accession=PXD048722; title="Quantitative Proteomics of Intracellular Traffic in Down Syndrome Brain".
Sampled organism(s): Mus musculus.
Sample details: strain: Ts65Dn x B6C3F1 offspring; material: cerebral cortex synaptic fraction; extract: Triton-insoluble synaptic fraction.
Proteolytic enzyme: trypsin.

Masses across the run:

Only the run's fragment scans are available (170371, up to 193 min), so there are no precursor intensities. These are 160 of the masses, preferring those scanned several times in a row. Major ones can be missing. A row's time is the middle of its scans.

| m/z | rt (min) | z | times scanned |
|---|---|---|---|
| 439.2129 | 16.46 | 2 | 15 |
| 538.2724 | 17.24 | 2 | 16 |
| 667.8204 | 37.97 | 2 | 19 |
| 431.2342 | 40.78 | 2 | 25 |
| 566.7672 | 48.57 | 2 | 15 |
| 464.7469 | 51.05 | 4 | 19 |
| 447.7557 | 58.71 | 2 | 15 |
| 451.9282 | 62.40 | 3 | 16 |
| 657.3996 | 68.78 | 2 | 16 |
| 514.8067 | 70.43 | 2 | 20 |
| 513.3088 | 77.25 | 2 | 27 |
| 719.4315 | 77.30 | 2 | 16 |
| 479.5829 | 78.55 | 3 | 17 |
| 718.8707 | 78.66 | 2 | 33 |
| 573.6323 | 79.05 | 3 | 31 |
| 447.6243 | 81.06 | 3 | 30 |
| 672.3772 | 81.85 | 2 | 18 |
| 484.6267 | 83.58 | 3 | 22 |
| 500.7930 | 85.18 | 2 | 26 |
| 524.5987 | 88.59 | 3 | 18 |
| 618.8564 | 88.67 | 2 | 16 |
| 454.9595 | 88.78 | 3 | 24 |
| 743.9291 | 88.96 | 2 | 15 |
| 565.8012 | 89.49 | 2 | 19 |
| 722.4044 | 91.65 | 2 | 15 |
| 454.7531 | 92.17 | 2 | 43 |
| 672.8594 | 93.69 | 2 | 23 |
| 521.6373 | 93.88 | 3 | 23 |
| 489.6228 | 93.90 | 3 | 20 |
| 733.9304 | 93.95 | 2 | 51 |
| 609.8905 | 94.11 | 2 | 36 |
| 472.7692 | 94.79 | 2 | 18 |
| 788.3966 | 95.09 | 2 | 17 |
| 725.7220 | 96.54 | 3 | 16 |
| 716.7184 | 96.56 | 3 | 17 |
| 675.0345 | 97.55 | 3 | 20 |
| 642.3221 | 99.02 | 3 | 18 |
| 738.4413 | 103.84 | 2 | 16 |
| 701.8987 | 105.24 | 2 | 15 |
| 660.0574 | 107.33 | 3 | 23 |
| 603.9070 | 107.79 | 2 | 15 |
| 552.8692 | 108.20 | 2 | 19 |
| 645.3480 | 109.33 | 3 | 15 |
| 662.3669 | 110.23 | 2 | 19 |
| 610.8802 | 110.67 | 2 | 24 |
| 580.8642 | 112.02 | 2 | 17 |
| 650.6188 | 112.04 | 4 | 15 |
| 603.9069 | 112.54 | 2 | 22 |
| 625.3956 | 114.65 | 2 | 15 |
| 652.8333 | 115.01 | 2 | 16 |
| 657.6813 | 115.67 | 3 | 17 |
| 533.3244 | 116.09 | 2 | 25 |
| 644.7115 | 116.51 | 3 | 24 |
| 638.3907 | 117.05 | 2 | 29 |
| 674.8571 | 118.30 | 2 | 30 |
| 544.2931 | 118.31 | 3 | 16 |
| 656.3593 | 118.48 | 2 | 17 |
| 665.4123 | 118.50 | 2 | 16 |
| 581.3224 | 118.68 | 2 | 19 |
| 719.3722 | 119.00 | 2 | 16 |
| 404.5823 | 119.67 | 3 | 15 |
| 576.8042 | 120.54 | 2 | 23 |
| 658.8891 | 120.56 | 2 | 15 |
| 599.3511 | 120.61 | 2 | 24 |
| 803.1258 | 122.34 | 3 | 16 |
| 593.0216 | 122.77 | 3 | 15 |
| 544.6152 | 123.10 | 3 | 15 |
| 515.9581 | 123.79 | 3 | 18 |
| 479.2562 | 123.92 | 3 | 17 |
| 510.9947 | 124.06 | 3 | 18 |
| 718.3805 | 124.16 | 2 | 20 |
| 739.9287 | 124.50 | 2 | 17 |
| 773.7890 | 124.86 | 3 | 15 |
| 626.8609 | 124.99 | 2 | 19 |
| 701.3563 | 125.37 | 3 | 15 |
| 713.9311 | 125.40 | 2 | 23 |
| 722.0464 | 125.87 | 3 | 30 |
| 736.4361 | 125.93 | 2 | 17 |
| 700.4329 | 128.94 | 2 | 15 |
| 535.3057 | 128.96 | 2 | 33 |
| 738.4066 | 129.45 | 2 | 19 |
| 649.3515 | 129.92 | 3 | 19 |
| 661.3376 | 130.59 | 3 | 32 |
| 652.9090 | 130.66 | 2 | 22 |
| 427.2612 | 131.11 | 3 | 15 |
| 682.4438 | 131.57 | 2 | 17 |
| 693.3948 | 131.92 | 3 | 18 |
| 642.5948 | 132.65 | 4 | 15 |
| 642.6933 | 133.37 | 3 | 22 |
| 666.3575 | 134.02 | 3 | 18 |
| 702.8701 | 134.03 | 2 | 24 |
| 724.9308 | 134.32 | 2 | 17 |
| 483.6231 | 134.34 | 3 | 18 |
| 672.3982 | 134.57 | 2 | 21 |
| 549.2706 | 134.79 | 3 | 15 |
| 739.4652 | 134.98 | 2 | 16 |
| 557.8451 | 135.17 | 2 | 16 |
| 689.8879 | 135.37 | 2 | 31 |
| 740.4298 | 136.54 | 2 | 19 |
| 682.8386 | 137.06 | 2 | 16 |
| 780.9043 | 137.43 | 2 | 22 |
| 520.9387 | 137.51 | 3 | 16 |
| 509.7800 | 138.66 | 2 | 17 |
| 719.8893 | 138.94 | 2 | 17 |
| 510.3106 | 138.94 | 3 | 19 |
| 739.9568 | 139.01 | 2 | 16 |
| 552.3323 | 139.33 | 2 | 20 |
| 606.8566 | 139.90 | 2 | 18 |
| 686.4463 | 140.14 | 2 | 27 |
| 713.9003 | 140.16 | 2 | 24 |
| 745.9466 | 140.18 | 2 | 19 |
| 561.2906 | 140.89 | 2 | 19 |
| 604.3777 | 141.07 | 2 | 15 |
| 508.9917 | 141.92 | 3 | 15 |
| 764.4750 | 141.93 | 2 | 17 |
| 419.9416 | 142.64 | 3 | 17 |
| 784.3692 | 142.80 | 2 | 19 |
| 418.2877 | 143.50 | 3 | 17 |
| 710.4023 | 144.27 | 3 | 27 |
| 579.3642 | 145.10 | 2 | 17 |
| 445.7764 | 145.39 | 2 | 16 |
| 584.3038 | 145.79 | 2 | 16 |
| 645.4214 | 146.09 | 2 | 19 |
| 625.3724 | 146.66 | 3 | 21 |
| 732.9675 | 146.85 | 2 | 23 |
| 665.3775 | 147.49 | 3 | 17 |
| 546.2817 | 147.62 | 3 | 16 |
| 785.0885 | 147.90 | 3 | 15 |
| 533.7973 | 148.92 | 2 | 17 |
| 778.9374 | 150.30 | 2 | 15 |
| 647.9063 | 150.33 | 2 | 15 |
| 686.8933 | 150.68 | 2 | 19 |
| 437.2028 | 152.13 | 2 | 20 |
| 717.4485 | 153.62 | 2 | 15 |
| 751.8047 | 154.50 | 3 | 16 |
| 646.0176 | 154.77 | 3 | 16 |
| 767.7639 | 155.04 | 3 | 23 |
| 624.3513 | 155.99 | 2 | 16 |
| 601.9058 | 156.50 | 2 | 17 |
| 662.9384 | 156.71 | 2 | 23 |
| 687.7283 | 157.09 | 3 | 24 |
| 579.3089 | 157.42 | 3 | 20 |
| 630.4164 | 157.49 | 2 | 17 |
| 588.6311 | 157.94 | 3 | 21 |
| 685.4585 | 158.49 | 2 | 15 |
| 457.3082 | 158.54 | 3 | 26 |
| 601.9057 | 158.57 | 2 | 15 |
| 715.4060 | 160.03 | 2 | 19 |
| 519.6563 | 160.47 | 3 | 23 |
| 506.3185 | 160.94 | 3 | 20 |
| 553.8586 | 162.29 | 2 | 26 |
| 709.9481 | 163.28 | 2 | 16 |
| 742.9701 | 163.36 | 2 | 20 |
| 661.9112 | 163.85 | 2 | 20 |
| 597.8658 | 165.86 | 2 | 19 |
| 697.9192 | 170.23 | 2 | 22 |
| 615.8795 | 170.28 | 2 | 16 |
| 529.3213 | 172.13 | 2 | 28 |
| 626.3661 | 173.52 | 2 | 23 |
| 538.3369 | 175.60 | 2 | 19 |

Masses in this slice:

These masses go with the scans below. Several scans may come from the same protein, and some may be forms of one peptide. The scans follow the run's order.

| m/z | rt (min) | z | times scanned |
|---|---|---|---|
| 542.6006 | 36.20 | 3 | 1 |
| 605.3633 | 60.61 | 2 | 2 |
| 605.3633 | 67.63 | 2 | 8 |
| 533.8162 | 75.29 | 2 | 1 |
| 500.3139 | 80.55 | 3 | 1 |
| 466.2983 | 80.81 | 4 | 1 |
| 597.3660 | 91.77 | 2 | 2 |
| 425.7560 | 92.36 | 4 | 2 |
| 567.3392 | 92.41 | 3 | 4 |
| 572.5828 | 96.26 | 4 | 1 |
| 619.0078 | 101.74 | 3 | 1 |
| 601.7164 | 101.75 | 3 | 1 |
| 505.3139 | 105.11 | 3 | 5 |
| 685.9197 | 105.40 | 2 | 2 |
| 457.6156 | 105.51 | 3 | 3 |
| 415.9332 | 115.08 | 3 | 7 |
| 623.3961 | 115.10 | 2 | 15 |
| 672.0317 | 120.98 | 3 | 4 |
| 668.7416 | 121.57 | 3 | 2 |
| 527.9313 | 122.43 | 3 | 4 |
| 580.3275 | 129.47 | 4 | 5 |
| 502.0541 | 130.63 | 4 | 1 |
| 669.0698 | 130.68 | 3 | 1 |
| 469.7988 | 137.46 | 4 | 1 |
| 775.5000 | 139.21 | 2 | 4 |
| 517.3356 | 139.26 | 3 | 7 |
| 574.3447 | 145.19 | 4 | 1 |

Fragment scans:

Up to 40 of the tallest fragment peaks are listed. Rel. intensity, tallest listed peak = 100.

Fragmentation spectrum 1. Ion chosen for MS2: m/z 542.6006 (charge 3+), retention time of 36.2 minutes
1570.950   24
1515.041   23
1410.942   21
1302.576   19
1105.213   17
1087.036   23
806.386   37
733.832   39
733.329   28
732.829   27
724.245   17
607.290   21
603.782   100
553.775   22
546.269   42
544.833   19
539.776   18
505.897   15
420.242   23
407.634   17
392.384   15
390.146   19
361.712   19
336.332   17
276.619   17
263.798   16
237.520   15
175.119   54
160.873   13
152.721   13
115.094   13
Peptide: (tmtpro)-DDREAQSICER, 99%
Source protein: AP-2 complex subunit beta (Ap2b1, Q9DBG3) (or a close relative)
Peak labels: {"175.12": "y1", "607.29": "y5", "806.39": "y7", "546.27": "y9^2+", "603.78": "y10^2+", "420.24": "b1", "553.78": "b7^2+", "390.15": "y3-17"}

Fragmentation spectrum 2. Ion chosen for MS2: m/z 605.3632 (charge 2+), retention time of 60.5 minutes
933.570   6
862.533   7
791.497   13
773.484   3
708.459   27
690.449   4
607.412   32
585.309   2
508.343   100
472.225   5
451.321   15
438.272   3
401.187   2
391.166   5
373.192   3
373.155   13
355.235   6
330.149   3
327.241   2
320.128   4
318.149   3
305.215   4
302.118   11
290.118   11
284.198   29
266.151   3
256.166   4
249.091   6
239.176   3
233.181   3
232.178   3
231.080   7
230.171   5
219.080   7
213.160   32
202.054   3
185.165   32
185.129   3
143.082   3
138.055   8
Peptide: VIAAM(ox)TVGK(tmtpro), 99%
Source protein: AP-2 complex subunit beta (Ap2b1, Q9DBG3)
Peak labels: {"451.32": "y1", "508.34": "y2", "607.41": "y3", "708.46": "y4", "213.16": "b2", "284.20": "b3", "355.24": "b4", "690.45": "y4-18", "791.50": "y5-64", "862.53": "y6-64", "933.57": "y7-64", "438.27": "b5-64", "585.31": "b6-18", "185.17": "a2", "327.24": "a4", "143.08": "internal AA", "185.13": "internal IA", "219.08": "internal AM(ox)", "231.08": "internal M(ox)T-18", "249.09": "internal M(ox)T", "256.17": "internal IAA", "290.12": "internal AAM(ox)", "302.12": "internal AM(ox)T-18", "320.13": "internal AM(ox)T", "391.17": "internal AAM(ox)T", "305.22": "cleaved tag"}

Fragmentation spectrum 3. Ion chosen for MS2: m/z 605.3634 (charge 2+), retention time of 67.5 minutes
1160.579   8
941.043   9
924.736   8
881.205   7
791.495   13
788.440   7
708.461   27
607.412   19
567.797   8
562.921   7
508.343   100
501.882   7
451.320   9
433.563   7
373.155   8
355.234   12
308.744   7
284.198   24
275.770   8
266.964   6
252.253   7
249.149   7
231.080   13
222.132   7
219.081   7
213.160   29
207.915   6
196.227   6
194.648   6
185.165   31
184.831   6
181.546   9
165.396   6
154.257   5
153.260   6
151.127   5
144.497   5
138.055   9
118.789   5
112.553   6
Same precursor as scan 2, but 7 min later. Recurring here: that scan's b2, b3, b4, y1, y2, y3 and y4.
Peptide: VIAAM(ox)TVGK(tmtpro), 99%
Source protein: AP-2 complex subunit beta (Ap2b1, Q9DBG3)
Peak labels: {"451.32": "y1", "508.34": "y2", "607.41": "y3", "708.46": "y4", "213.16": "b2", "284.20": "b3", "355.23": "b4", "791.50": "y5-64", "185.17": "a2", "219.08": "internal AM(ox)"}

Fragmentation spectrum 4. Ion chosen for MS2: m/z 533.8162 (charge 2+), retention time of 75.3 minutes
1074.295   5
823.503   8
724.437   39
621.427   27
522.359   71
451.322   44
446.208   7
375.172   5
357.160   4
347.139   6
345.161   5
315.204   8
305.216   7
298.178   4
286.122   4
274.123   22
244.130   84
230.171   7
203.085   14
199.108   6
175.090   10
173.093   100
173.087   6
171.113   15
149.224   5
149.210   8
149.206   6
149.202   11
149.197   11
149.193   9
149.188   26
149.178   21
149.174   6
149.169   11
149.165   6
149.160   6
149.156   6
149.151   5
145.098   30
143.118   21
Peptide: TAAVCVAK(tmtpro), 99%
Source protein: AP-2 complex subunit beta (Ap2b1, Q9DBG3) (or a close relative)
Peak labels: {"451.32": "y1", "522.36": "y2", "621.43": "y3", "724.44": "y4", "823.50": "y5", "173.09": "b2", "244.13": "b3", "446.21": "b5", "145.10": "a2", "143.12": "internal AV-28", "171.11": "internal AV", "175.09": "internal VC-28", "203.09": "internal VC", "274.12": "internal AVC", "345.16": "internal AAVC", "305.22": "cleaved tag"}

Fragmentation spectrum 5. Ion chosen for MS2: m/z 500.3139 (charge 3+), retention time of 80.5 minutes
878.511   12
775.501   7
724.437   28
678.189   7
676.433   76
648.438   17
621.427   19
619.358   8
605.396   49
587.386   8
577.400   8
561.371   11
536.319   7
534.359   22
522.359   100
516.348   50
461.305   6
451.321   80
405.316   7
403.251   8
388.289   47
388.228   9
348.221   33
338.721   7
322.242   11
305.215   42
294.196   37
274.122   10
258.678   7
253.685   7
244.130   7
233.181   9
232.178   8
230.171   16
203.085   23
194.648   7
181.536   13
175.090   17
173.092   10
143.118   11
Compared with scan 4, this peptide measures about 432.30 Da heavier. Recurring here: that scan's y1, y2, y3 and y4. Moved by the same mass: that scan's b2 to 605.40 (b3 here), b3 to 676.43 (b4 here), b5 to 878.51 (b6 here).
Peptide: K(tmtpro)TAAVCVAK(tmtpro), 98%
Source protein: AP-2 complex subunit beta (Ap2b1, Q9DBG3) (or a close relative)
Peak labels: {"451.32": "y1", "522.36": "y2", "621.43": "y3", "724.44": "y4", "534.36": "b2", "605.40": "b3", "676.43": "b4", "338.72": "b4^2+", "775.50": "b5", "878.51": "b6", "516.35": "b2-18", "258.68": "b2-18^2+", "587.39": "b3-18", "294.20": "b3-18^2+", "405.32": "a1", "577.40": "a3", "648.44": "a4", "173.09": "internal TA", "175.09": "internal VC-28", "203.09": "internal VC", "244.13": "internal TAA", "274.12": "internal AVC", "305.22": "cleaved tag"}

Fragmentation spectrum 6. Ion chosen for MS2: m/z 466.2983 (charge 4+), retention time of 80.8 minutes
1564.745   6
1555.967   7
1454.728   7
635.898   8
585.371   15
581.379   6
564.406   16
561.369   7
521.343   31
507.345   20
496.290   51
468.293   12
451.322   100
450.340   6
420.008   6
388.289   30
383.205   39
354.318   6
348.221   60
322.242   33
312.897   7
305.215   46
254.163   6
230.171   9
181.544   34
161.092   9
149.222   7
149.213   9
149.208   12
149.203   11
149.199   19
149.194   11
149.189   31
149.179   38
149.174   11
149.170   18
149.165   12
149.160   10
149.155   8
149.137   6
Peptide: RPEILK(tmtpro)QEIK(tmtpro), 99%
Source protein: AP-2 complex subunit beta (Ap2b1, Q9DBG3)
Peak labels: {"451.32": "y1", "564.41": "y2", "254.16": "b2", "383.21": "b3", "496.29": "b4", "521.34": "b6^2+", "585.37": "b7^2+", "468.29": "a4", "305.22": "cleaved tag"}

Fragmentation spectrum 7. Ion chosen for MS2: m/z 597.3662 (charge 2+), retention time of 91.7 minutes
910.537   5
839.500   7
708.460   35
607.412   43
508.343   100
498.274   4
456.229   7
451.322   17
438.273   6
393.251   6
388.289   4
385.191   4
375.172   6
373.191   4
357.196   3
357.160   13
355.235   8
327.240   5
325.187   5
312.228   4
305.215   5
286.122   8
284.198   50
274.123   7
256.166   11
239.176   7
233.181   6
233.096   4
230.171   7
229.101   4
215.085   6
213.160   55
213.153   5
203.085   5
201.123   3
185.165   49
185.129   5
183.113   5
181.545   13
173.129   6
Against scan 2, the neutral mass is about 15.99 Da lighter. Shared peaks include scan 2's b2, b3, b4, y1, y2, y3 and y4.
Peptide: VIAAMTVGK(tmtpro), 99%
Source protein: AP-2 complex subunit beta (Ap2b1, Q9DBG3)
Peak labels: {"451.32": "y1", "508.34": "y2", "607.41": "y3", "708.46": "y4", "839.50": "y5", "910.54": "y6", "213.16": "b2", "284.20": "b3", "355.24": "b4", "185.17": "a2", "327.24": "a4", "173.13": "internal TV-28", "183.11": "internal TV-18", "185.13": "internal IA", "201.12": "internal TV", "203.09": "internal AM", "215.09": "internal MT-18", "233.10": "internal MT", "256.17": "internal IAA", "274.12": "internal AAM", "375.17": "internal AAMT", "305.22": "cleaved tag"}

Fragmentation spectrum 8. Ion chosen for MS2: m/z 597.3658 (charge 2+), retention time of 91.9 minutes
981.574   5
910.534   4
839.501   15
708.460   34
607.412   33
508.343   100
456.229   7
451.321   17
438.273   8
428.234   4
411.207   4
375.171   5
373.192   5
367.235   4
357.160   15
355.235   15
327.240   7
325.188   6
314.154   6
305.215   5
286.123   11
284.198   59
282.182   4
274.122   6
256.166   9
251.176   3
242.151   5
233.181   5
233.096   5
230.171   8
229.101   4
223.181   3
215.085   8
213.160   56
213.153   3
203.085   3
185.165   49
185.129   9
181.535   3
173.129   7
The same precursor as scan 7 and at about the same time. The peaks in common include that scan's b3, b4, y1, y2, y3, y4, y5 and y6.
Peptide: VIAAMTVGK(tmtpro), 99%
Source protein: AP-2 complex subunit beta (Ap2b1, Q9DBG3)
Peak labels: {"451.32": "y1", "508.34": "y2", "607.41": "y3", "708.46": "y4", "839.50": "y5", "910.53": "y6", "981.57": "y7", "213.16": "b2", "284.20": "b3", "355.24": "b4", "185.17": "a2", "327.24": "a4", "185.13": "internal IA", "203.09": "internal AM", "215.09": "internal MT-18", "233.10": "internal MT", "256.17": "internal IAA", "274.12": "internal AAM", "375.17": "internal AAMT", "305.22": "cleaved tag"}

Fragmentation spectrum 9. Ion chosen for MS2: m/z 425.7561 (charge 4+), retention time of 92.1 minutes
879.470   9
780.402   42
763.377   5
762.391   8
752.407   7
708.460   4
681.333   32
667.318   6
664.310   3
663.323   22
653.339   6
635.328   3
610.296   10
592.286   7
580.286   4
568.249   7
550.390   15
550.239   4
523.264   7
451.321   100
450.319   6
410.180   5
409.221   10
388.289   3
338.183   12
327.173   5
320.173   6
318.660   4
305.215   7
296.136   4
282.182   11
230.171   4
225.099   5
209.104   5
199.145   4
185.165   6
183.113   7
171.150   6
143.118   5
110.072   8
Peptide: LSHANSAVVLSAVK(tmtpro), 99%
Source protein: AP-2 complex subunit beta (Ap2b1, Q9DBG3) (or a close relative)
Peak labels: {"451.32": "y1", "550.39": "y2", "708.46": "y4", "338.18": "b3", "409.22": "b4", "523.26": "b5", "610.30": "b6", "681.33": "b7", "780.40": "b8", "879.47": "b9", "183.11": "b2-18", "320.17": "b3-18", "592.29": "b6-18", "663.32": "b7-18", "664.31": "b7-17", "762.39": "b8-18", "763.38": "b8-17", "653.34": "a7", "752.41": "a8", "171.15": "internal VV-28", "199.15": "internal VV", "209.10": "internal HA", "225.10": "internal SH", "296.14": "internal SHA", "410.18": "internal SHAN", "110.07": "imm(H)", "305.22": "cleaved tag"}

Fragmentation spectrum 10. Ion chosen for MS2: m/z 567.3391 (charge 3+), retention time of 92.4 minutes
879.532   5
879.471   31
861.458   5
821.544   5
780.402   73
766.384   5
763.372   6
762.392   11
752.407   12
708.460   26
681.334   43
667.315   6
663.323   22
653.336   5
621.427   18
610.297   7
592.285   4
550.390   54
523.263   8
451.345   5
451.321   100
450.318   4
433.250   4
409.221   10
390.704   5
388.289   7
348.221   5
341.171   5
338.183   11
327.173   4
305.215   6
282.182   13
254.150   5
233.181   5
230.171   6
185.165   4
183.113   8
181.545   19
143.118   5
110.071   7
Same neutral mass as scan 9, at another charge and at about the same time. The peaks in common include that scan's b5, b6, b7, b8, b9, y1, y2 and y4.
Peptide: LSHANSAVVLSAVK(tmtpro), 99%
Source protein: AP-2 complex subunit beta (Ap2b1, Q9DBG3) (or a close relative)
Peak labels: {"451.32": "y1", "550.39": "y2", "621.43": "y3", "708.46": "y4", "821.54": "y5", "338.18": "b3", "409.22": "b4", "523.26": "b5", "610.30": "b6", "681.33": "b7", "341.17": "b7^2+", "780.40": "b8", "390.70": "b8^2+", "879.47": "b9", "183.11": "b2-18", "592.29": "b6-18", "663.32": "b7-18", "762.39": "b8-18", "763.37": "b8-17", "861.46": "b9-18", "653.34": "a7", "752.41": "a8", "110.07": "imm(H)", "305.22": "cleaved tag"}

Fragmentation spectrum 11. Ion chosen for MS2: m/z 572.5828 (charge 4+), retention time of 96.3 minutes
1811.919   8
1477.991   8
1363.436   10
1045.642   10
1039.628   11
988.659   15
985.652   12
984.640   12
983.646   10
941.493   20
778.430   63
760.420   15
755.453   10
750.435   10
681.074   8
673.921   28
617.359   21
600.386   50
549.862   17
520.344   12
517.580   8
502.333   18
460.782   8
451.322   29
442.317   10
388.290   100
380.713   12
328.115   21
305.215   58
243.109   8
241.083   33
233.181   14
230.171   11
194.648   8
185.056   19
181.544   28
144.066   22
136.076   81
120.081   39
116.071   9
Peptide: (ac)-TDSK(tmtpro)YFTTNK(tmtpro)K(tmtpro), 99%
Source protein: AP-2 complex subunit beta (Ap2b1, Q9DBG3)
Peak labels: {"451.32": "y1", "442.32": "y2^2+", "549.86": "y4^2+", "600.39": "y5^2+", "673.92": "y6^2+", "755.45": "y7^2+", "144.07": "b1", "778.43": "b4", "941.49": "b5", "241.08": "b2-18", "328.12": "b3-18", "760.42": "b4-18", "380.71": "b4-18^2+", "116.07": "a1", "750.44": "a4", "502.33": "internal SK(tmtpro)-18", "520.34": "internal SK(tmtpro)", "120.08": "imm(F)", "136.08": "imm(Y)", "305.22": "cleaved tag"}

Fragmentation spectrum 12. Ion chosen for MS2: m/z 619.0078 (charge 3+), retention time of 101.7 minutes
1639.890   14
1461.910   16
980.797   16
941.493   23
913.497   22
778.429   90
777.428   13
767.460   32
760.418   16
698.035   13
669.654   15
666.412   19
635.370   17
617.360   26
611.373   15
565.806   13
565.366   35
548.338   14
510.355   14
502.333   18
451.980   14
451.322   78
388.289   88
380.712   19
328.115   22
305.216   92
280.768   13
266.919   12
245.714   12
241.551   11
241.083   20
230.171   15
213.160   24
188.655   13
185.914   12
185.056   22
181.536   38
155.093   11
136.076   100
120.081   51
Relative to scan 11, this peptide measures about 432.30 Da lighter. Shared peaks include scan 11's b4, b5 and y1.
Peptide: (ac)-TDSK(tmtpro)YFTTNK(tmtpro), 99%
Source protein: AP-2 complex subunit beta (Ap2b1, Q9DBG3)
Peak labels: {"451.32": "y1", "565.37": "y2", "666.41": "y3", "767.46": "y4", "778.43": "b4", "941.49": "b5", "548.34": "y2-17", "241.08": "b2-18", "328.12": "b3-18", "760.42": "b4-18", "380.71": "b4-18^2+", "913.50": "a5", "617.36": "internal DSK(tmtpro)-18", "635.37": "internal DSK(tmtpro)", "120.08": "imm(F)", "136.08": "imm(Y)", "305.22": "cleaved tag"}

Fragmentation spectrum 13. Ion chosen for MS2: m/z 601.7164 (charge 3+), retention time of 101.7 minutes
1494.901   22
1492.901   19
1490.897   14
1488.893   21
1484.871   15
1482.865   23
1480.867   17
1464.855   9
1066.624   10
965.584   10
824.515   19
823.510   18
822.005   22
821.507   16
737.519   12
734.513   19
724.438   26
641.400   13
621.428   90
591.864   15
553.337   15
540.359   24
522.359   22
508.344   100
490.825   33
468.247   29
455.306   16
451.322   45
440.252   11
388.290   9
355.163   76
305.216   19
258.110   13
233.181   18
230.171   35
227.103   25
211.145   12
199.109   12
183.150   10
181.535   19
Against scan 5, the neutral mass is about 304.21 Da heavier. The peaks in common include that scan's y1, y2, y3 and y4. Moved by the same mass, divided by the ion's charge: scan 5's b4^2+ to 490.83.
Peptide: (tmtpro)-K(tmtpro)TAAVCVAK(tmtpro), 99%
Source protein: AP-2 complex subunit beta (Ap2b1, Q9DBG3) (or a close relative)
Peak labels: {"451.32": "y1", "522.36": "y2", "621.43": "y3", "724.44": "y4", "823.51": "y5", "965.58": "y7", "1066.62": "y8", "737.52": "b1", "455.31": "b3^2+", "490.83": "b4^2+", "540.36": "b5^2+", "591.86": "b6^2+", "641.40": "b7^2+", "305.22": "cleaved tag", "824.52": "y5 iso1"}

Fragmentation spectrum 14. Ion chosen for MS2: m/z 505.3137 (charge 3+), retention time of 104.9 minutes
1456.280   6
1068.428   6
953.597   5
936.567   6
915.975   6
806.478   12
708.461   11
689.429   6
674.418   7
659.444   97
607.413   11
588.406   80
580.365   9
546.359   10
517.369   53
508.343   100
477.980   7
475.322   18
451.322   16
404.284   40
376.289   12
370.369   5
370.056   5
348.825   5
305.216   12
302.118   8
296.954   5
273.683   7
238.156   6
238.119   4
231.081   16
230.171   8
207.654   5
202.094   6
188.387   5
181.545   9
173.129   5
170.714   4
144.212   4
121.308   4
Compared with scan 3, this peptide measures about 304.21 Da heavier. Recurring here: that scan's y1, y2, y3 and y4. Moved by the same mass: scan 3's b2 to 517.37, b3 to 588.41, b4 to 659.44.
Peptide: (tmtpro)-VIAAM(ox)TVGK(tmtpro), 98%
Source protein: AP-2 complex subunit beta (Ap2b1, Q9DBG3)
Peak labels: {"451.32": "y1", "508.34": "y2", "607.41": "y3", "708.46": "y4", "404.28": "b1", "517.37": "b2", "588.41": "b3", "659.44": "b4", "806.48": "b5", "376.29": "a1", "305.22": "cleaved tag"}

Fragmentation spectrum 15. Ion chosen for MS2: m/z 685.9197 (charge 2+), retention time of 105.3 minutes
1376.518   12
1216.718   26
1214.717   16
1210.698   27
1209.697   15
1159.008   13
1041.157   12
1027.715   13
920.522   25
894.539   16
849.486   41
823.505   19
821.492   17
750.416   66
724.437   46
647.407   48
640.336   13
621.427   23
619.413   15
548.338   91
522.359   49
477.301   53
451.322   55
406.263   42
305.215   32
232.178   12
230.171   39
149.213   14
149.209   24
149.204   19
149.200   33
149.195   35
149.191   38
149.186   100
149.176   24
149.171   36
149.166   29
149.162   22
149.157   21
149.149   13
Against scan 4, the neutral mass is about 304.21 Da heavier. Recurring here: scan 4's y1, y2, y3, y4 and y5. Shifted by that mass: that scan's b2 to 477.30, b3 to 548.34, b5 to 750.42.
Peptide: (tmtpro)-TAAVCVAK(tmtpro), 99%
Source protein: AP-2 complex subunit beta (Ap2b1, Q9DBG3) (or a close relative)
Peak labels: {"451.32": "y1", "522.36": "y2", "621.43": "y3", "724.44": "y4", "823.51": "y5", "894.54": "y6", "406.26": "b1", "477.30": "b2", "548.34": "b3", "647.41": "b4", "750.42": "b5", "849.49": "b6", "920.52": "b7", "619.41": "a4", "821.49": "a6", "305.22": "cleaved tag"}

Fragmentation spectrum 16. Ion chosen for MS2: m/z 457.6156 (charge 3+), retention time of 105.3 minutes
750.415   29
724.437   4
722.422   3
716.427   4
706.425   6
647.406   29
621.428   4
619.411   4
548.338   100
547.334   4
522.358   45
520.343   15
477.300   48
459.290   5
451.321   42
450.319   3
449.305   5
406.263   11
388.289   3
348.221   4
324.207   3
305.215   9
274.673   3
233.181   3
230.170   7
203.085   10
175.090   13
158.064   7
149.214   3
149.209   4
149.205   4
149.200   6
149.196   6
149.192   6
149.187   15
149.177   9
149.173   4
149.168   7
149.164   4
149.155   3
The same neutral mass as scan 15, in a different charge state and at about the same time. Shared peaks include scan 15's b2, b3, b4, b5, y1, y2, y3 and y4.
Peptide: (tmtpro)-TAAVCVAK(tmtpro), 99%
Source protein: AP-2 complex subunit beta (Ap2b1, Q9DBG3) (or a close relative)
Peak labels: {"451.32": "y1", "522.36": "y2", "621.43": "y3", "724.44": "y4", "406.26": "b1", "477.30": "b2", "548.34": "b3", "647.41": "b4", "750.42": "b5", "706.43": "y4-18", "459.29": "b2-18", "449.31": "a2", "520.34": "a3", "619.41": "a4", "722.42": "a5", "175.09": "internal VC-28", "203.09": "internal VC", "305.22": "cleaved tag"}

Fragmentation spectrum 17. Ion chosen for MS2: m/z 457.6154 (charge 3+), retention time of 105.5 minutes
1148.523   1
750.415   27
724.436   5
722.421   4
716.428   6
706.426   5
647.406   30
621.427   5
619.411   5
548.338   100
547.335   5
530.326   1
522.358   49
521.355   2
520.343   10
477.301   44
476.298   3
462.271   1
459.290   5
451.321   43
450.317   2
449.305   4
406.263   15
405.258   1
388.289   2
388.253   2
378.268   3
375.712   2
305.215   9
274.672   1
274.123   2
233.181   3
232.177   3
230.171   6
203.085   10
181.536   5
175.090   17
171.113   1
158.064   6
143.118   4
Same neutral mass as scan 15, in a different charge state and at about the same time. The peaks in common include scan 15's b2, b3, b4, b5, y1, y2, y3 and y4.
Peptide: (tmtpro)-TAAVCVAK(tmtpro), 99%
Source protein: AP-2 complex subunit beta (Ap2b1, Q9DBG3) (or a close relative)
Peak labels: {"451.32": "y1", "522.36": "y2", "621.43": "y3", "724.44": "y4", "406.26": "b1", "477.30": "b2", "548.34": "b3", "647.41": "b4", "750.42": "b5", "706.43": "y4-18", "459.29": "b2-18", "530.33": "b3-18", "378.27": "a1", "449.31": "a2", "520.34": "a3", "619.41": "a4", "722.42": "a5", "143.12": "internal AV-28", "171.11": "internal AV", "175.09": "internal VC-28", "203.09": "internal VC", "274.12": "internal AVC", "305.22": "cleaved tag"}

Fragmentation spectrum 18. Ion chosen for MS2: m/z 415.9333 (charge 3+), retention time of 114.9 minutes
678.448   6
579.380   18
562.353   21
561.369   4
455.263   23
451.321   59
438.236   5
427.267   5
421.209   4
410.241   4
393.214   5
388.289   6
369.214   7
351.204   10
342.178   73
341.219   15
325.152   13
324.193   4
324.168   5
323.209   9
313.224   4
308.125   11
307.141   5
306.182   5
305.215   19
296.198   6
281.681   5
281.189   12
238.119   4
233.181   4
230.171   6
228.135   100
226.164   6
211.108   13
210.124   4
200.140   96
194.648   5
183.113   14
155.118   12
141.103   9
Peptide: NINLIVQK(tmtpro), 99%
Source protein: AP-2 complex subunit beta (Ap2b1, Q9DBG3) (or a close relative)
Peak labels: {"451.32": "y1", "226.16": "y1^2+", "579.38": "y2", "678.45": "y3", "228.14": "b2", "342.18": "b3", "455.26": "b4", "561.37": "y2-18", "562.35": "y2-17", "281.68": "y2-17^2+", "210.12": "b2-18", "211.11": "b2-17", "324.17": "b3-18", "325.15": "b3-17", "438.24": "b4-17", "200.14": "a2", "427.27": "a4", "341.22": "internal INL", "305.22": "cleaved tag"}

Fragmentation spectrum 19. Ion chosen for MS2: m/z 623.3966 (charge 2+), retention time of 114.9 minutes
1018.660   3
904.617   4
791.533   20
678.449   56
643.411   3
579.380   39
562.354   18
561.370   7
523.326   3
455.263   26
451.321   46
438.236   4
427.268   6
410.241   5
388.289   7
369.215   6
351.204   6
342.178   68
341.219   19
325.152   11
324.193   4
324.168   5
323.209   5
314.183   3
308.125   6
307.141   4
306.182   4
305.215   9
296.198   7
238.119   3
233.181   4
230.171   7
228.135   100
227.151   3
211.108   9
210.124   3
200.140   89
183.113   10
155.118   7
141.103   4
Same neutral mass as scan 18, at another charge and at about the same time. The peaks in common include scan 18's b2, b3, b4, y1, y2 and y3.
Peptide: NINLIVQK(tmtpro), 99%
Source protein: AP-2 complex subunit beta (Ap2b1, Q9DBG3) (or a close relative)
Peak labels: {"451.32": "y1", "579.38": "y2", "678.45": "y3", "791.53": "y4", "904.62": "y5", "1018.66": "y6", "228.14": "b2", "342.18": "b3", "455.26": "b4", "561.37": "y2-18", "562.35": "y2-17", "210.12": "b2-18", "211.11": "b2-17", "324.17": "b3-18", "325.15": "b3-17", "438.24": "b4-17", "200.14": "a2", "314.18": "a3", "427.27": "a4", "341.22": "internal INL", "305.22": "cleaved tag"}

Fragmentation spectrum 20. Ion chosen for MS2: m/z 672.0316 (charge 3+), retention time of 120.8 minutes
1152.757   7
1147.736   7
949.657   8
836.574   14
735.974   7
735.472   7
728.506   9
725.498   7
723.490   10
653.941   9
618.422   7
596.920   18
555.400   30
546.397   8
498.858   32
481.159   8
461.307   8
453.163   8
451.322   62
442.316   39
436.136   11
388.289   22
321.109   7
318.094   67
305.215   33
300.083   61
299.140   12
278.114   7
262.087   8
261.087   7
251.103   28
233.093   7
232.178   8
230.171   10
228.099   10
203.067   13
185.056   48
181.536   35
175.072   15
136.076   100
Peptide: DSDYYNM(ox)LLK(tmtpro)K(tmtpro), 99%
Source protein: AP-2 complex subunit beta (Ap2b1, Q9DBG3)
Peak labels: {"451.32": "y1", "442.32": "y2^2+", "498.86": "y3^2+", "555.40": "y4^2+", "203.07": "b2", "318.09": "b3", "481.16": "b4", "185.06": "b2-18", "300.08": "b3-18", "175.07": "a2", "453.16": "a4", "262.09": "internal NM(ox)", "278.11": "internal YN", "546.40": "internal LK(tmtpro)", "136.08": "imm(Y)", "305.22": "cleaved tag"}

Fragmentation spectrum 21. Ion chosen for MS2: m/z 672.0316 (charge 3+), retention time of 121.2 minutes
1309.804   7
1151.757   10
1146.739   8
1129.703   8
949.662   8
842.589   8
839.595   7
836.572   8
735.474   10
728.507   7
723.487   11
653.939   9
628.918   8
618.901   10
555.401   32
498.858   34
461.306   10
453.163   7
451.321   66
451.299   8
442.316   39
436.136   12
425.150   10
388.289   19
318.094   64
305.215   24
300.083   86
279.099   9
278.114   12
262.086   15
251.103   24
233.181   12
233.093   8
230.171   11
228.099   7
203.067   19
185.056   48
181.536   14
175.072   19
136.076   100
Same precursor as scan 20 and at about the same time. Recurring here: that scan's b2, b3, y1, y2^2+, y3^2+ and y4^2+.
Peptide: DSDYYNM(ox)LLK(tmtpro)K(tmtpro), 99%
Source protein: AP-2 complex subunit beta (Ap2b1, Q9DBG3)
Peak labels: {"451.32": "y1", "442.32": "y2^2+", "498.86": "y3^2+", "555.40": "y4^2+", "628.92": "y5^2+", "203.07": "b2", "318.09": "b3", "185.06": "b2-18", "300.08": "b3-18", "175.07": "a2", "251.10": "internal DY-28", "262.09": "internal NM(ox)", "278.11": "internal YN", "279.10": "internal DY", "425.15": "internal YNM(ox)", "136.08": "imm(Y)", "305.22": "cleaved tag"}

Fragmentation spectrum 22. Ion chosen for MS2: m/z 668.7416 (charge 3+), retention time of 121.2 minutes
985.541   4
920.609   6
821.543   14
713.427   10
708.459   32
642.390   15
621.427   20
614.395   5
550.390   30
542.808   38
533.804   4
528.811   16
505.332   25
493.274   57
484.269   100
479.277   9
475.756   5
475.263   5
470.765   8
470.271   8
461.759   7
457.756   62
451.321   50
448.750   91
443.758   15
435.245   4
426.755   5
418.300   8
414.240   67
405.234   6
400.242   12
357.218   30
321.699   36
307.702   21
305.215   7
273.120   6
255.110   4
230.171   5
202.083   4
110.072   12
Against scan 10, the neutral mass is about 304.21 Da heavier. Recurring here: scan 10's y1, y2, y3, y4 and y5. Shifted by that mass, divided by the ion's charge: that scan's b3 to 642.39, b4 to 713.43, b7 to 985.54, b7^2+ to 493.27, b8^2+ to 542.81.
Peptide: (tmtpro)-LSHANSAVVLSAVK(tmtpro), 99%
Source protein: AP-2 complex subunit beta (Ap2b1, Q9DBG3) (or a close relative)
Peak labels: {"451.32": "y1", "550.39": "y2", "621.43": "y3", "708.46": "y4", "821.54": "y5", "920.61": "y6", "418.30": "b1", "505.33": "b2", "642.39": "b3", "321.70": "b3^2+", "713.43": "b4", "357.22": "b4^2+", "414.24": "b5^2+", "457.76": "b6^2+", "985.54": "b7", "493.27": "b7^2+", "542.81": "b8^2+", "405.23": "b5-18^2+", "448.75": "b6-18^2+", "484.27": "b7-18^2+", "533.80": "b8-18^2+", "614.40": "a3", "202.08": "internal NS", "255.11": "internal ANS-18", "273.12": "internal ANS", "110.07": "imm(H)", "305.22": "cleaved tag"}

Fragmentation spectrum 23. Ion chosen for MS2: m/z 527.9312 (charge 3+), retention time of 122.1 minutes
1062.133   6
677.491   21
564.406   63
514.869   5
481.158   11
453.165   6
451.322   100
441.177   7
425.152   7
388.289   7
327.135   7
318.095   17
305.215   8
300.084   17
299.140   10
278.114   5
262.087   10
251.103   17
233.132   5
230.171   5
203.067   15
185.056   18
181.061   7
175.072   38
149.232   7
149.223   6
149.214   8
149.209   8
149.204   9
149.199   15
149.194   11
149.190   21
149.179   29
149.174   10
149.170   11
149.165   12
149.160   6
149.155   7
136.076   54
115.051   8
Against scan 20, this peptide measures about 432.30 Da lighter. The peaks in common include scan 20's b2, b3, b4 and y1.
Peptide: DSDYYNM(ox)LLK(tmtpro), 99%
Source protein: AP-2 complex subunit beta (Ap2b1, Q9DBG3)
Peak labels: {"451.32": "y1", "564.41": "y2", "677.49": "y3", "203.07": "b2", "318.10": "b3", "481.16": "b4", "185.06": "b2-18", "300.08": "b3-18", "175.07": "a2", "453.17": "a4", "262.09": "internal NM(ox)", "278.11": "internal YN", "299.14": "internal YY-28", "327.14": "internal YY", "425.15": "internal YNM(ox)", "441.18": "internal YYN", "136.08": "imm(Y)", "305.22": "cleaved tag"}

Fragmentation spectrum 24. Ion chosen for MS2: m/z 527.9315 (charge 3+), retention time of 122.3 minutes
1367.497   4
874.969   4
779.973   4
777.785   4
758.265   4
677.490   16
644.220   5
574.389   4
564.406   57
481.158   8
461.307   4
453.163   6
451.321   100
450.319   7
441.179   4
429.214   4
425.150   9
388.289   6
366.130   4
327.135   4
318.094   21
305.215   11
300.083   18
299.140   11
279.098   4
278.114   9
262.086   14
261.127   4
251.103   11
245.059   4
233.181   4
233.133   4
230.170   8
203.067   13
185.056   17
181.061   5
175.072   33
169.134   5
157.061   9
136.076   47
The same precursor as scan 23 and at about the same time. Shared peaks include scan 23's b2, b3, b4, y1, y2 and y3.
Peptide: DSDYYNM(ox)LLK(tmtpro), 99%
Source protein: AP-2 complex subunit beta (Ap2b1, Q9DBG3)
Peak labels: {"451.32": "y1", "564.41": "y2", "677.49": "y3", "203.07": "b2", "318.09": "b3", "481.16": "b4", "644.22": "b5", "758.27": "b6", "185.06": "b2-18", "300.08": "b3-18", "175.07": "a2", "453.16": "a4", "233.13": "internal M(ox)L-28", "251.10": "internal DY-28", "261.13": "internal M(ox)L", "262.09": "internal NM(ox)", "278.11": "internal YN", "279.10": "internal DY", "299.14": "internal YY-28", "327.14": "internal YY", "366.13": "internal SDY", "425.15": "internal YNM(ox)", "441.18": "internal YYN", "136.08": "imm(Y)", "305.22": "cleaved tag"}

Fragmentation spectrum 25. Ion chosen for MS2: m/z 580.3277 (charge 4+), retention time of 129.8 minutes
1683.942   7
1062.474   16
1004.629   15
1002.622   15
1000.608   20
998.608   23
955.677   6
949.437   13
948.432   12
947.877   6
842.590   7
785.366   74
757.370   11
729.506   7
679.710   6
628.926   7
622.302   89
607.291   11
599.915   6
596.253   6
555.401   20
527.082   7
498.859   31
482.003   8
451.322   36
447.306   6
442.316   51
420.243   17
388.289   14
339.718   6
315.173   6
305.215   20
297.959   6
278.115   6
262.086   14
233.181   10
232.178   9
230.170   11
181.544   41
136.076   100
Relative to scan 20, the neutral mass is about 304.21 Da heavier. Shared peaks include scan 20's y1, y2^2+, y3^2+ and y4^2+. Moved by the same mass: that scan's b3 to 622.30, b4 to 785.37.
Peptide: (tmtpro)-DSDYYNM(ox)LLK(tmtpro)K(tmtpro), 99%
Source protein: AP-2 complex subunit beta (Ap2b1, Q9DBG3)
Peak labels: {"451.32": "y1", "442.32": "y2^2+", "498.86": "y3^2+", "555.40": "y4^2+", "628.93": "y5^2+", "420.24": "b1", "622.30": "b3", "785.37": "b4", "948.43": "b5", "1062.47": "b6", "757.37": "a4", "262.09": "internal NM(ox)", "278.12": "internal YN", "136.08": "imm(Y)", "305.22": "cleaved tag", "949.44": "b5 iso1"}

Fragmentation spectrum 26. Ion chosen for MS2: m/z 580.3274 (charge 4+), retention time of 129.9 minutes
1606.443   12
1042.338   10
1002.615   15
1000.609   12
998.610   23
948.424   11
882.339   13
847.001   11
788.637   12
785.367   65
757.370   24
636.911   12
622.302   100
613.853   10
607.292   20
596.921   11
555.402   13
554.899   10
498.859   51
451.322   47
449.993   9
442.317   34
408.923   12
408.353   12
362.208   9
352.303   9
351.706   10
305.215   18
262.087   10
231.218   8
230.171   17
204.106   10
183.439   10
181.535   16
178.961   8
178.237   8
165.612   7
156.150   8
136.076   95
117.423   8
Same precursor as scan 25 and at about the same time. Recurring here: that scan's b3, b4, b5, y1, y2^2+, y3^2+ and y4^2+.
Peptide: (tmtpro)-DSDYYNM(ox)LLK(tmtpro)K(tmtpro), 99%
Source protein: AP-2 complex subunit beta (Ap2b1, Q9DBG3)
Peak labels: {"451.32": "y1", "442.32": "y2^2+", "498.86": "y3^2+", "555.40": "y4^2+", "622.30": "b3", "785.37": "b4", "948.42": "b5", "757.37": "a4", "262.09": "internal NM(ox)", "136.08": "imm(Y)", "305.22": "cleaved tag"}

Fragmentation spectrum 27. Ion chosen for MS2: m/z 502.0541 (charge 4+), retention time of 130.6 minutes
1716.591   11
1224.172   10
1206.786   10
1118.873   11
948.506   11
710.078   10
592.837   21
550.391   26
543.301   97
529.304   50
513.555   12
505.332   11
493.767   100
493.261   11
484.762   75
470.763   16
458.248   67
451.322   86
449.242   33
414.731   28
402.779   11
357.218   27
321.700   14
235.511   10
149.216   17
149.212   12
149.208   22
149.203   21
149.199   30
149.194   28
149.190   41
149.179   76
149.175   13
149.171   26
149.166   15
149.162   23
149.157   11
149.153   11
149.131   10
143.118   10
Relative to scan 22, the neutral mass is about 0.98 Da heavier. Shared peaks include that scan's b2, b3^2+, b4^2+, y1 and y2. Moved by the same mass, divided by the ion's charge: that scan's b5^2+ to 414.73, b6^2+ to 458.25, b7^2+ to 493.77, b8^2+ to 543.30.
Peptide: (tmtpro)-LSHAN(deam)SAVVLSAVK(tmtpro), 99%
Source protein: AP-2 complex subunit beta (Ap2b1, Q9DBG3) (or a close relative)
Peak labels: {"451.32": "y1", "550.39": "y2", "505.33": "b2", "321.70": "b3^2+", "357.22": "b4^2+", "414.73": "b5^2+", "458.25": "b6^2+", "493.77": "b7^2+", "543.30": "b8^2+", "592.84": "b9^2+", "449.24": "b6-18^2+", "484.76": "b7-18^2+"}

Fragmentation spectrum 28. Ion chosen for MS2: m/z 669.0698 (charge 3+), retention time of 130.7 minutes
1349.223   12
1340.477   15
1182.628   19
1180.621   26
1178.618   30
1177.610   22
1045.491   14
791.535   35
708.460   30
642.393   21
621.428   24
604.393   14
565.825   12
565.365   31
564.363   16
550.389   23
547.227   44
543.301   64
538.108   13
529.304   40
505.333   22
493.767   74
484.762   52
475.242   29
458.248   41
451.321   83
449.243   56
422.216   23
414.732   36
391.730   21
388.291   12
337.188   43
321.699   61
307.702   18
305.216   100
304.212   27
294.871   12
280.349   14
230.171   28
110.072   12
Same neutral mass as scan 27, at another charge and at about the same time. The peaks in common include that scan's b2, b3^2+, b5^2+, b6^2+, b7^2+, b8^2+, y1 and y2.
Peptide: (tmtpro)-LSHAN(deam)SAVVLSAVK(tmtpro), 98%
Source protein: AP-2 complex subunit beta (Ap2b1, Q9DBG3) (or a close relative)
Peak labels: {"451.32": "y1", "550.39": "y2", "621.43": "y3", "708.46": "y4", "505.33": "b2", "642.39": "b3", "321.70": "b3^2+", "414.73": "b5^2+", "458.25": "b6^2+", "493.77": "b7^2+", "543.30": "b8^2+", "449.24": "b6-18^2+", "484.76": "b7-18^2+", "110.07": "imm(H)", "305.22": "cleaved tag"}

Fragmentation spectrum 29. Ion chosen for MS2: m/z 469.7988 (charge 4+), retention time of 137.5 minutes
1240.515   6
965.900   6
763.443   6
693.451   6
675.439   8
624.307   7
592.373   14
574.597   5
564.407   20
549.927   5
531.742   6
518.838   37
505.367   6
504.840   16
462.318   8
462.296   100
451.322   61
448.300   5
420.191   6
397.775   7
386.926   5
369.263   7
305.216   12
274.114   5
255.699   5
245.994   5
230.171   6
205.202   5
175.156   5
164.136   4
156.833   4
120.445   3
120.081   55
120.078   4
Peptide: (tmtpro)-K(tmtpro)GEIFELK(tmtpro), 99%
Source protein: AP-2 complex subunit beta (Ap2b1, Q9DBG3) (or a close relative)
Peak labels: {"451.32": "y1", "564.41": "y2", "693.45": "y3", "369.26": "b1^2+", "397.78": "b2^2+", "462.30": "b3^2+", "518.84": "b4^2+", "592.37": "b5^2+", "675.44": "y3-18", "120.08": "imm(F)", "305.22": "cleaved tag"}

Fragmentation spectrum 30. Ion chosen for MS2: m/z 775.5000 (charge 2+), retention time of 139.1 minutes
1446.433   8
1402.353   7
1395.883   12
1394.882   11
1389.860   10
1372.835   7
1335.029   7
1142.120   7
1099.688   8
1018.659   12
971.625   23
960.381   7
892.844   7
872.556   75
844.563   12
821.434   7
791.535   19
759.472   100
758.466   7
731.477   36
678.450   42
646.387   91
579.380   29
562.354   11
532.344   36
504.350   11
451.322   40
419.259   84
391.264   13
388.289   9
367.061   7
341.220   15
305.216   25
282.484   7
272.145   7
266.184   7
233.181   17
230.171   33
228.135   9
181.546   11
Compared with scan 19, this peptide measures about 304.21 Da heavier. Recurring here: that scan's y1, y2, y3, y4 and y6. Shifted by that mass: scan 19's b2 to 532.34, b3 to 646.39, b4 to 759.47.
Peptide: (tmtpro)-NINLIVQK(tmtpro), 99%
Source protein: AP-2 complex subunit beta (Ap2b1, Q9DBG3) (or a close relative)
Peak labels: {"451.32": "y1", "579.38": "y2", "678.45": "y3", "791.54": "y4", "1018.66": "y6", "419.26": "b1", "532.34": "b2", "646.39": "b3", "759.47": "b4", "872.56": "b5", "971.63": "b6", "1099.69": "b7", "562.35": "y2-17", "391.26": "a1", "504.35": "a2", "731.48": "a4", "844.56": "a5", "228.14": "internal IN", "341.22": "internal INL", "305.22": "cleaved tag"}

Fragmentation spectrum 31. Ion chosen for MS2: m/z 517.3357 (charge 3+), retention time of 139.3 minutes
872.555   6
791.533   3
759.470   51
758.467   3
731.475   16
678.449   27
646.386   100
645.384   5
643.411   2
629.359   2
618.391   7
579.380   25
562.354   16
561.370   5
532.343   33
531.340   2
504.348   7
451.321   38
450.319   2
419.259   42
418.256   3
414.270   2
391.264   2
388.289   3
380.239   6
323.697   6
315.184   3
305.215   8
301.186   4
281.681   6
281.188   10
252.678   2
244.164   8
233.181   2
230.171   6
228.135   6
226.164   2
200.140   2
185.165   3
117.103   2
Same neutral mass as scan 30, at another charge and at about the same time. Recurring here: that scan's b2, b3, b4, b5, y1, y2, y3 and y4.
Peptide: (tmtpro)-NINLIVQK(tmtpro), 99%
Source protein: AP-2 complex subunit beta (Ap2b1, Q9DBG3) (or a close relative)
Peak labels: {"451.32": "y1", "226.16": "y1^2+", "579.38": "y2", "678.45": "y3", "791.53": "y4", "419.26": "b1", "532.34": "b2", "646.39": "b3", "759.47": "b4", "872.56": "b5", "561.37": "y2-18", "562.35": "y2-17", "281.68": "y2-17^2+", "629.36": "b3-17", "391.26": "a1", "504.35": "a2", "618.39": "a3", "731.48": "a4", "200.14": "internal IN-28", "228.14": "internal IN", "305.22": "cleaved tag"}

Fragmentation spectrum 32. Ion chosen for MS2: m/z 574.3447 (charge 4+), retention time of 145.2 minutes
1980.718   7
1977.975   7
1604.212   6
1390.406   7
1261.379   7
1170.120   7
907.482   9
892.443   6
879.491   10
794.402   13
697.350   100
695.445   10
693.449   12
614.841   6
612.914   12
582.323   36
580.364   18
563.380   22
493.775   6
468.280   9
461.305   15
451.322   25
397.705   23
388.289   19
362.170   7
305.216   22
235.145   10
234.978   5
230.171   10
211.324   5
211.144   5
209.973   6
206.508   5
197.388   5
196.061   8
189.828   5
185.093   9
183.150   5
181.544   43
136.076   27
Peptide: (tmtpro)-YNDPIYVK(tmtpro)LEK(tmtpro), 99%
Source protein: AP-2 complex subunit beta (Ap2b1, Q9DBG3) (or a close relative)
Peak labels: {"451.32": "y1", "580.36": "y2", "693.45": "y3", "563.38": "y4^2+", "612.91": "y5^2+", "468.28": "b1", "582.32": "b2", "697.35": "b3", "794.40": "b4", "907.48": "b5", "879.49": "a5", "183.15": "internal PI-28", "211.14": "internal PI", "695.45": "internal YVK(tmtpro)", "136.08": "imm(Y)", "305.22": "cleaved tag"}

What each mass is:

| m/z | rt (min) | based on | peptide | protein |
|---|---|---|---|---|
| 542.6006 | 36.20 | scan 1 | (tmtpro)-DDREAQSICER | Ap2b1 (or a close relative) |
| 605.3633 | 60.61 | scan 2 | VIAAM(ox)TVGK(tmtpro) | Ap2b1 |
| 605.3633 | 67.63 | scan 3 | VIAAM(ox)TVGK(tmtpro) | Ap2b1 |
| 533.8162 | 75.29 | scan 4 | TAAVCVAK(tmtpro) | Ap2b1 (or a close relative) |
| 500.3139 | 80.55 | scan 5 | K(tmtpro)TAAVCVAK(tmtpro) | Ap2b1 (or a close relative) |
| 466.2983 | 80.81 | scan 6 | RPEILK(tmtpro)QEIK(tmtpro) | Ap2b1 |
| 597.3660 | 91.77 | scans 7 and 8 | VIAAMTVGK(tmtpro) | Ap2b1 |
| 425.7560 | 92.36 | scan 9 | LSHANSAVVLSAVK(tmtpro) | Ap2b1 (or a close relative) |
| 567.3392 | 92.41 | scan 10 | LSHANSAVVLSAVK(tmtpro) | Ap2b1 (or a close relative) |
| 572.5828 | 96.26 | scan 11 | (ac)-TDSK(tmtpro)YFTTNK(tmtpro)K(tmtpro) | Ap2b1 |
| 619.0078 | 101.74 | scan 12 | (ac)-TDSK(tmtpro)YFTTNK(tmtpro) | Ap2b1 |
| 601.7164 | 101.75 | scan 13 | (tmtpro)-K(tmtpro)TAAVCVAK(tmtpro) | Ap2b1 (or a close relative) |
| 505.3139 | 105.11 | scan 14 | (tmtpro)-VIAAM(ox)TVGK(tmtpro) | Ap2b1 |
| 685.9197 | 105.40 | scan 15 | (tmtpro)-TAAVCVAK(tmtpro) | Ap2b1 (or a close relative) |
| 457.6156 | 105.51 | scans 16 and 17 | (tmtpro)-TAAVCVAK(tmtpro) | Ap2b1 (or a close relative) |
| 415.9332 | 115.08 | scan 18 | NINLIVQK(tmtpro) | Ap2b1 (or a close relative) |
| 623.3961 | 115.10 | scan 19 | NINLIVQK(tmtpro) | Ap2b1 (or a close relative) |
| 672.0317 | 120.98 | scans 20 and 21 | DSDYYNM(ox)LLK(tmtpro)K(tmtpro) | Ap2b1 |
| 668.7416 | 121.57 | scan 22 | (tmtpro)-LSHANSAVVLSAVK(tmtpro) | Ap2b1 (or a close relative) |
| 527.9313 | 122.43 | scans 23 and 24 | DSDYYNM(ox)LLK(tmtpro) | Ap2b1 |
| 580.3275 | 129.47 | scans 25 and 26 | (tmtpro)-DSDYYNM(ox)LLK(tmtpro)K(tmtpro) | Ap2b1 |
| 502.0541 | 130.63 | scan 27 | (tmtpro)-LSHAN(deam)SAVVLSAVK(tmtpro) | Ap2b1 (or a close relative) |
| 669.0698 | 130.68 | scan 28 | (tmtpro)-LSHAN(deam)SAVVLSAVK(tmtpro) | Ap2b1 (or a close relative) |
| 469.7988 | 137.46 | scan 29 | (tmtpro)-K(tmtpro)GEIFELK(tmtpro) | Ap2b1 (or a close relative) |
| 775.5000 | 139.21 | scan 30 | (tmtpro)-NINLIVQK(tmtpro) | Ap2b1 (or a close relative) |
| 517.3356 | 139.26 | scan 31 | (tmtpro)-NINLIVQK(tmtpro) | Ap2b1 (or a close relative) |
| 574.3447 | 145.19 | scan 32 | (tmtpro)-YNDPIYVK(tmtpro)LEK(tmtpro) | Ap2b1 (or a close relative) |

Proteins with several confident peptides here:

- Scans 1, 2, 3, 4, 5, 6, 7, 8, 9, 10, 11, 12, 13, 14, 15, 16, 17, 18, 19, 20, 21, 22, 23, 24, 25, 26, 27, 28, 29, 30, 31 and 32: 13 peptides of AP-2 complex subunit beta (Ap2b1, Q9DBG3). These scans cover residues 2-19, 37-45, 139-147, 233-243, 248-261, 273-283, 305-322 and 328-338 of its 937 residues. 7 of the peptides could also come from a close relative.